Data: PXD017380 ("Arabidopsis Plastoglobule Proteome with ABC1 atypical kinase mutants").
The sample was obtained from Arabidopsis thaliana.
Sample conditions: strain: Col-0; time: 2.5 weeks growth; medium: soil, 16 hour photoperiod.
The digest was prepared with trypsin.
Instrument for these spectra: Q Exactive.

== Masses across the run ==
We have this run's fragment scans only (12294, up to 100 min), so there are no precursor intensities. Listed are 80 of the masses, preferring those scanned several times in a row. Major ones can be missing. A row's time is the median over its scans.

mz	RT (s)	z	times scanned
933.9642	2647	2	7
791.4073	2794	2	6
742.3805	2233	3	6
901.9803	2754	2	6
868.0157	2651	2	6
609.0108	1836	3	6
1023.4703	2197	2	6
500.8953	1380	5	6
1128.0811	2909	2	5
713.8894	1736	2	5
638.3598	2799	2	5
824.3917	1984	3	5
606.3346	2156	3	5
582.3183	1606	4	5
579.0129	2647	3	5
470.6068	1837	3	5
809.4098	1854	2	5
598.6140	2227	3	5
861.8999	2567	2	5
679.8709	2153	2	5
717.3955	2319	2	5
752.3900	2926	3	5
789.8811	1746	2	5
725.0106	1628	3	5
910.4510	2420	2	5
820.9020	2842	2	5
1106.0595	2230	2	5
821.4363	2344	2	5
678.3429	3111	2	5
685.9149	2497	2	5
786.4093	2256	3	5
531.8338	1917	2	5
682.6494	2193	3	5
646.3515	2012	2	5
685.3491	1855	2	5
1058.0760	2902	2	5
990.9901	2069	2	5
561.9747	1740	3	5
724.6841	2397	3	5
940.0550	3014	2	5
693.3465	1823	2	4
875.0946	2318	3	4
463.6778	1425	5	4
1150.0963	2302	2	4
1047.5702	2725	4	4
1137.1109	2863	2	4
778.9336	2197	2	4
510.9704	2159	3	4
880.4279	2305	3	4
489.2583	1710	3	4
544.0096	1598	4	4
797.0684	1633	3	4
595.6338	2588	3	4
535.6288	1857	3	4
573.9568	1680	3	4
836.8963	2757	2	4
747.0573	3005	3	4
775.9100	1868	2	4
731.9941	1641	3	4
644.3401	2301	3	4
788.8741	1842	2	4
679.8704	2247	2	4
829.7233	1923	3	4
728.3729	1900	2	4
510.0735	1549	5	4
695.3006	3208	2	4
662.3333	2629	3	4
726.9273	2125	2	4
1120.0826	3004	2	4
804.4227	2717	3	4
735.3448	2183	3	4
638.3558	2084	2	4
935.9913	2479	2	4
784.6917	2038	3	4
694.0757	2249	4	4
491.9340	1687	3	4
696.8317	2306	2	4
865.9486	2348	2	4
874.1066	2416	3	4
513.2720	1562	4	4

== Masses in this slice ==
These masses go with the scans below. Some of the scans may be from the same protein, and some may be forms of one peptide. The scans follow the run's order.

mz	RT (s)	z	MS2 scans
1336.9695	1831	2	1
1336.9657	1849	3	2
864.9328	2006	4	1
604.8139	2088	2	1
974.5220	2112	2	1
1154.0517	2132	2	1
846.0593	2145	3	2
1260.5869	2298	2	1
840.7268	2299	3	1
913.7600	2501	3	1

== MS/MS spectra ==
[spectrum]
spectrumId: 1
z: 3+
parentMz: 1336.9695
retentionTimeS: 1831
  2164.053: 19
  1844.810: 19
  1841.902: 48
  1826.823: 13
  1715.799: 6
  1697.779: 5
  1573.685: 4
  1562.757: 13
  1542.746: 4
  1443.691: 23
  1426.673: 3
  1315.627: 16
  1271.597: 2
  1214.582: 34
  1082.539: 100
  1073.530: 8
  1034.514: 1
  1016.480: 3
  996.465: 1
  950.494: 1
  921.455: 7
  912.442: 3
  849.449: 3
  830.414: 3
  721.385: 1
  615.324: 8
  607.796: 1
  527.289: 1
Candidate sequences:
* ALSPAESQTEDQTQTQEPPQPTTVQTPTGESQPNGTAR at M+1 [90%]
Ions assigned:
- y6+, 615.324
- y8+, 830.414
- y10+, 1016.480
- y12+, 1214.582
- y12++, 607.796
- y13+, 1315.627
- y14+, 1443.691
- y15+, 1542.746
- y18+, 1841.902
- y18++, 921.455
- y21+, 2164.053
- y21++, 1082.539
- b16+, 1715.799
- b17+, 1844.810
- y14-NH3+, 1426.673
- y18-H2O++, 912.442
- y21-H2O++, 1073.530
- b10-H2O+, 996.465
- b16-H2O+, 1697.779
- b17-H2O+, 1826.823

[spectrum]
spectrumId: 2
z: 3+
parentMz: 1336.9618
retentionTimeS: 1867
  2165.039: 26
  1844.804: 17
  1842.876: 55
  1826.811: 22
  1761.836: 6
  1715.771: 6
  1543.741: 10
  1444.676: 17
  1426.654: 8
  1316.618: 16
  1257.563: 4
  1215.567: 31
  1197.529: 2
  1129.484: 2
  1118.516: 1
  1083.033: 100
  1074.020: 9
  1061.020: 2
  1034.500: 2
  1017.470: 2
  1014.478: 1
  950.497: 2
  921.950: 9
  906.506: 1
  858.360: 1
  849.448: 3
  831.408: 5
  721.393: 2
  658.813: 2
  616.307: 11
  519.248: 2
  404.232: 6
Candidate sequences:
* ALSPAESQTEDQTQTQEPPQPTTVQTPTGESQPN(deam)GTAR [90%]
Ions assigned:
- y4+, 404.232
- y5+, 519.248
- y6+, 616.307
- y8+, 831.408
- y10+, 1017.470
- y11+, 1118.516
- y12+, 1215.567
- y13+, 1316.618
- y13++, 658.813
- y14+, 1444.676
- y15+, 1543.741
- y18+, 1842.876
- y18++, 921.950
- y20++, 1034.500
- y21+, 2165.039
- y21++, 1083.033
- b10+, 1014.478
- b11+, 1129.484
- b12+, 1257.563
- b16+, 1715.771
- b17+, 1844.804
- y12-H2O+, 1197.529
- y14-H2O+, 1426.654
- y21-H2O++, 1074.020
- b17-H2O+, 1826.811

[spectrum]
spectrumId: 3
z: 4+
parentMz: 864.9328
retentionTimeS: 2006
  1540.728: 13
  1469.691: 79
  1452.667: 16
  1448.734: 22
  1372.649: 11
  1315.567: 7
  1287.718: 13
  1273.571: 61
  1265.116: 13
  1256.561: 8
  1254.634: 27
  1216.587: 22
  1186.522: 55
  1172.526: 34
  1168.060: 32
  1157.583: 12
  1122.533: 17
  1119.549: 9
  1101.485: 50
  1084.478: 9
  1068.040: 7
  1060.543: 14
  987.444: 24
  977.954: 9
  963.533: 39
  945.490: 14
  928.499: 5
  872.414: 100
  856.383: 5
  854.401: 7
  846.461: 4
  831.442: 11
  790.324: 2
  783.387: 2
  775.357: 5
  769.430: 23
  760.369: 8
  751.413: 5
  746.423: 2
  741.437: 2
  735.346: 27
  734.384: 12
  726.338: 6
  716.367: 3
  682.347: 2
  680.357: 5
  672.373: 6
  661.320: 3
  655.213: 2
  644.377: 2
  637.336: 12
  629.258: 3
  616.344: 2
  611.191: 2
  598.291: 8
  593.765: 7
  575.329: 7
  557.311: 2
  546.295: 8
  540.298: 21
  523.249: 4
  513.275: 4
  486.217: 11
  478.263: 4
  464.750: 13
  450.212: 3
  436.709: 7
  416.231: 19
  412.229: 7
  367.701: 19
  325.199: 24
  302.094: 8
Candidate sequences:
* TNPVQPPPPPPPPSVPSTEAPVTANDPNDSQSPK [99%]
Ions assigned:
- y5+, 546.295
- y6+, 661.320
- y7+, 775.357
- y8+, 872.414
- y8++, 436.709
- y9+, 987.444
- y10+, 1101.485
- y11+, 1172.526
- y12+, 1273.571
- y13+, 1372.649
- y14+, 1469.691
- y14++, 735.346
- y15+, 1540.728
- y19++, 977.954
- y22++, 1119.549
- y23++, 1168.060
- y24++, 1216.587
- y25++, 1265.116
- b6+, 637.336
- b7+, 734.384
- b8+, 831.442
- b9+, 928.499
- y8-H2O+, 854.401
- y12-NH3+, 1256.561
- y14-NH3+, 1452.667
- y14-H2O++, 726.338
- b5-NH3+, 523.249
- b7-H2O+, 716.367
- int PVQPPP, 616.344
- int PNDSQS, 629.258

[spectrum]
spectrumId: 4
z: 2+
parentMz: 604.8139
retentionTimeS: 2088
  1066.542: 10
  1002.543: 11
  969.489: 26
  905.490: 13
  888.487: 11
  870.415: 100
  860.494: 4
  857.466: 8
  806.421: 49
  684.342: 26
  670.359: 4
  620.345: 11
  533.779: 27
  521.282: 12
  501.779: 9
Candidate sequences:
* AAPVWYNM(ox)LK [99%]
Ions assigned:
- y4+, 521.282
- y5+, 684.342
- y6+, 870.415
- y7+, 969.489
- y8+, 1066.542
- y8++, 533.779
- y5-CH4SO+, 620.345
- y6-CH4SO+, 806.421
- y7-CH4SO+, 905.490
- y8-CH4SO+, 1002.543
- y8-CH4SO++, 501.779

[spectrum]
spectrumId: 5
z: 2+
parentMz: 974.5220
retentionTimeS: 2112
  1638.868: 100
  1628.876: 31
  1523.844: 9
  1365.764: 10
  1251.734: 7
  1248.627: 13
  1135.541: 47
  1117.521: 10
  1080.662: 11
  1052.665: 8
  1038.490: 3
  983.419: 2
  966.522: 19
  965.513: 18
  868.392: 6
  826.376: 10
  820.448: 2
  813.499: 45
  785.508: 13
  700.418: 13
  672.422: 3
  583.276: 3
Candidate sequences:
* YRPAVILPGLGNNTGDYK [99%]
Ions assigned:
- y5+, 583.276
- y8+, 868.392
- y10+, 1038.490
- y11+, 1135.541
- y12+, 1248.627
- y16+, 1628.876
- b6+, 700.418
- b7+, 813.499
- b10+, 1080.662
- b12+, 1251.734
- b13+, 1365.764
- b15+, 1523.844
- b16+, 1638.868
- y11-H2O+, 1117.521
- a6+, 672.422
- a7+, 785.508
- a10+, 1052.665
- precursor-H2O++, 965.513

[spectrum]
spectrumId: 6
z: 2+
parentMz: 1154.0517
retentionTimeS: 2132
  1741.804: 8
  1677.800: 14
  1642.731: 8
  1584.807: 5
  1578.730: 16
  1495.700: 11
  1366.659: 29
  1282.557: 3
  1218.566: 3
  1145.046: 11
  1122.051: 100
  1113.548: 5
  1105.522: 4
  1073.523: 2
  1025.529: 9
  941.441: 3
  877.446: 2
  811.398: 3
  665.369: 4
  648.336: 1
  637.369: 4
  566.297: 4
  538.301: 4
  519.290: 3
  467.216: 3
Candidate sequences:
* PPTGNVVM(ox)EPEDTLYEGSISR [99%]
Ions assigned:
- y5+, 519.290
- y6+, 648.336
- y7+, 811.398
- y9+, 1025.529
- y12+, 1366.659
- y13+, 1495.700
- y14+, 1642.731
- y15+, 1741.804
- y20++, 1105.522
- b6+, 566.297
- b7+, 665.369
- b9+, 941.441
- b12+, 1282.557
- y14-CH4SO+, 1578.730
- y15-CH4SO+, 1677.800
- y20-CH4SO++, 1073.523
- b9-CH4SO+, 877.446
- b12-CH4SO+, 1218.566
- a6+, 538.301
- a7+, 637.369
- precursor-CH4SO++, 1122.051
- precursor-H2O++, 1145.046

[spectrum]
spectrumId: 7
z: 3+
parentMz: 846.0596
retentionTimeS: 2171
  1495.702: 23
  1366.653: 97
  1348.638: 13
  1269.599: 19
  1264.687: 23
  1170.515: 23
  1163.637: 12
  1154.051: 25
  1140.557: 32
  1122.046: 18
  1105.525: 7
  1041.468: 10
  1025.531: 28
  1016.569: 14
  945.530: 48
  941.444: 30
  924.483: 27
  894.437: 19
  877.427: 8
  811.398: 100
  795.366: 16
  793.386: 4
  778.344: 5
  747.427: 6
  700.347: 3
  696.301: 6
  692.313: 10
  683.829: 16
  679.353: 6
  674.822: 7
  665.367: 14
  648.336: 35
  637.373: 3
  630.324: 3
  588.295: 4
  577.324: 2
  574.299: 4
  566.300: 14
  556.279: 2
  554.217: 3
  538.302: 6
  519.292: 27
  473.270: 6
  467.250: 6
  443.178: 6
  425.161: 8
Compared with scan 6, this peptide measures about 229.07 Da heavier. Recurring here: scan 6's y5+, y6+, y7+, y9+, y12+, y13+ and y20++. Moved by the same mass: scan 6's b6+ to 795.366 (b8+ here), b7+ to 894.437 (b9+ here), b9+ to 1170.515 (b11+ here).
Candidate sequences:
* NDPPTGNVVM(ox)EPEDTLYEGSISR [99%]
Ions assigned:
- y5+, 519.292
- y6+, 648.336
- y7+, 811.398
- y8+, 924.483
- y9+, 1025.531
- y10+, 1140.557
- y11+, 1269.599
- y12+, 1366.653
- y12++, 683.829
- y13+, 1495.702
- y20++, 1105.525
- y21++, 1154.051
- b7+, 696.301
- b8+, 795.366
- b9+, 894.437
- b10+, 1041.468
- b11+, 1170.515
- y6-H2O+, 630.324
- y7-H2O+, 793.386
- y12-H2O+, 1348.638
- y12-H2O++, 674.822
- y21-CH4SO++, 1122.046
- b8-NH3+, 778.344
- int PEDT, 443.178
- int PPTGNV, 566.300
Probably co-isolated: VETGM(ox)IKPGM(ox)VVTFAPTGLTTEVK/3 at m/z 846.78, with y5+ 577.324, y7+ 747.427, y9+ 945.530, y10+ 1016.569, y11+ 1163.637, y12+ 1264.687

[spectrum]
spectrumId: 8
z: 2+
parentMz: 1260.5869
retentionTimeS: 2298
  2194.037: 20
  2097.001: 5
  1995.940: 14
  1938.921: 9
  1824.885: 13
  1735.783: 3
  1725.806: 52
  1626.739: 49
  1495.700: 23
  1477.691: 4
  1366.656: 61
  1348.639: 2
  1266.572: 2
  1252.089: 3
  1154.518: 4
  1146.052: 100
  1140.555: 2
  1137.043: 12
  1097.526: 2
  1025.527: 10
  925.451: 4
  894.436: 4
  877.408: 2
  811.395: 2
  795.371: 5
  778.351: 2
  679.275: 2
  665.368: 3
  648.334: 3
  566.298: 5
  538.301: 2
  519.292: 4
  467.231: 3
Against scan 7, this peptide measures about 16.00 Da lighter. The peaks in common include scan 7's b9+, y5+, y6+, y7+, y9+, y10+, y12+ and y13+. Moved by the same mass, divided by the ion's charge: that scan's b11+ to 1154.518, y20++ to 1097.526, y21++ to 1146.052.
Candidate sequences:
* NDPPTGNVVMEPEDTLYEGSISR [99%]
Ions assigned:
- y5+, 519.292
- y6+, 648.334
- y7+, 811.395
- y9+, 1025.527
- y10+, 1140.555
- y12+, 1366.656
- y13+, 1495.700
- y14+, 1626.739
- y15+, 1725.806
- y16+, 1824.885
- y17+, 1938.921
- y18+, 1995.940
- y19+, 2097.001
- y20+, 2194.037
- y20++, 1097.526
- y21++, 1146.052
- b8+, 795.371
- b9+, 894.436
- b11+, 1154.518
- y12-H2O+, 1348.639
- y13-H2O+, 1477.691
- y21-H2O++, 1137.043
- b7-NH3+, 679.275
- b9-NH3+, 877.408
- int PPTGNV, 566.298

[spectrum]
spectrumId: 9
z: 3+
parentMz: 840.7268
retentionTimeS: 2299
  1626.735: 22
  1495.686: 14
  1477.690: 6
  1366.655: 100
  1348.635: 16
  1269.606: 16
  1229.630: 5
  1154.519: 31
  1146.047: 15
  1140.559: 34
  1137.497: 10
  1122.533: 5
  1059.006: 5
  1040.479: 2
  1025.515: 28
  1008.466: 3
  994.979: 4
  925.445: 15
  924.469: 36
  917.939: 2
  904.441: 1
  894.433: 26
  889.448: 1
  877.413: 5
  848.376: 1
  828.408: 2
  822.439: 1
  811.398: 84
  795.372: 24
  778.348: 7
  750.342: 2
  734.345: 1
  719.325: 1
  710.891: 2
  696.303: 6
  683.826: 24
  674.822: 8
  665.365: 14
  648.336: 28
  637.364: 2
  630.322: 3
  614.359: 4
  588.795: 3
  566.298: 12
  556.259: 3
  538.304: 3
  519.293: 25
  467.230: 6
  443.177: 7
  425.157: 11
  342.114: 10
Same neutral mass as scan 8, in a different charge state and at about the same time. The peaks in common include that scan's y6+, y7+, y9+, y10+, y12+, y13+, y14+ and y21++.
Candidate sequences:
* NDPPTGNVVMEPEDTLYEGSISR [99%]
Ions assigned:
- y5+, 519.293
- y6+, 648.336
- y7+, 811.398
- y8+, 924.469
- y9+, 1025.515
- y10+, 1140.559
- y11+, 1269.606
- y12+, 1366.655
- y12++, 683.826
- y13+, 1495.686
- y14+, 1626.735
- y21++, 1146.047
- b7+, 696.303
- b8+, 795.372
- b9+, 894.433
- b11+, 1154.519
- y6-H2O+, 630.322
- y10-H2O+, 1122.533
- y12-H2O+, 1348.635
- y12-H2O++, 674.822
- y13-H2O+, 1477.690
- y16-NH3++, 904.441
- y19-NH3++, 1040.479
- b8-NH3+, 778.348
- b9-NH3+, 877.413
- b10-NH3+, 1008.466
- b11-NH3+, 1137.497
- int PEDT, 443.177
- int PPTGN, 467.230
- int PPTGNV, 566.298
- int PEDTLY, 719.325

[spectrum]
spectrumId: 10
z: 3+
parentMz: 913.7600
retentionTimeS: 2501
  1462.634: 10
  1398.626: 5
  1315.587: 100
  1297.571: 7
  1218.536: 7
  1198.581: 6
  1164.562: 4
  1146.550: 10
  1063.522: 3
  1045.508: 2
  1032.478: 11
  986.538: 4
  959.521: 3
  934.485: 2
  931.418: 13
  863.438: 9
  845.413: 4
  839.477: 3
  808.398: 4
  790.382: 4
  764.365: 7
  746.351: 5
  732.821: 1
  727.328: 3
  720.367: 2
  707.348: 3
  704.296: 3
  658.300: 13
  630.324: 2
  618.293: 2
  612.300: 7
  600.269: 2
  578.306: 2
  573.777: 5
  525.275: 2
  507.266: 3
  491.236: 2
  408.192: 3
Candidate sequences:
* QVEPYFVAETIM(ox)PGETGFDSYGASK [99%]
Ions assigned:
- y5+, 525.275
- y6+, 612.300
- y7+, 727.328
- y9+, 931.418
- y10+, 1032.478
- y12+, 1218.536
- y13+, 1315.587
- y13++, 658.300
- y14+, 1462.634
- b6+, 764.365
- b7+, 863.438
- b8+, 934.485
- b9+, 1063.522
- b10+, 1164.562
- y5-H2O+, 507.266
- y13-H2O+, 1297.571
- y14-CH4SO+, 1398.626
- b5-NH3+, 600.269
- b6-H2O+, 746.351
- b7-H2O+, 845.413
- b9-H2O+, 1045.508
- b10-H2O+, 1146.550
- int PYF, 408.192
- int PYFVA, 578.306
- int PYFVAE, 707.348

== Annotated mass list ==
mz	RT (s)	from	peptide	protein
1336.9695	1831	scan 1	ALSPAESQTEDQTQTQEPPQPTTVQTPTGESQPNGTAR at M+1	TATB
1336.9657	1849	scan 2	ALSPAESQTEDQTQTQEPPQPTTVQTPTGESQPN(deam)GTAR	TATB
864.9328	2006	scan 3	TNPVQPPPPPPPPSVPSTEAPVTANDPNDSQSPK	TATB
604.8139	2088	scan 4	AAPVWYNM(ox)LK	APA1
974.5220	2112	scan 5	YRPAVILPGLGNNTGDYK	GPI inositol-deacylase (A0A5S9Y515)
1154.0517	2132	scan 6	PPTGNVVM(ox)EPEDTLYEGSISR	At2g34460
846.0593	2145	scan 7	NDPPTGNVVM(ox)EPEDTLYEGSISR	At2g34460
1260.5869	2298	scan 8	NDPPTGNVVMEPEDTLYEGSISR	At2g34460
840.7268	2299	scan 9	NDPPTGNVVMEPEDTLYEGSISR	At2g34460
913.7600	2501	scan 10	QVEPYFVAETIM(ox)PGETGFDSYGASK	At3g10130

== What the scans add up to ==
- Scans 1, 2 and 3: 2 peptides of Sec-independent protein translocase protein TATB, chloroplastic (TATB, Q9XH75). These scans cover residues 162-195 and 212-249 of its 260 residues.
- Scans 6, 7, 8 and 9: 2 peptides of Uncharacterized protein At2g34460, chloroplastic (At2g34460, Q8H124). These scans cover residues 214-236 of its 280 residues.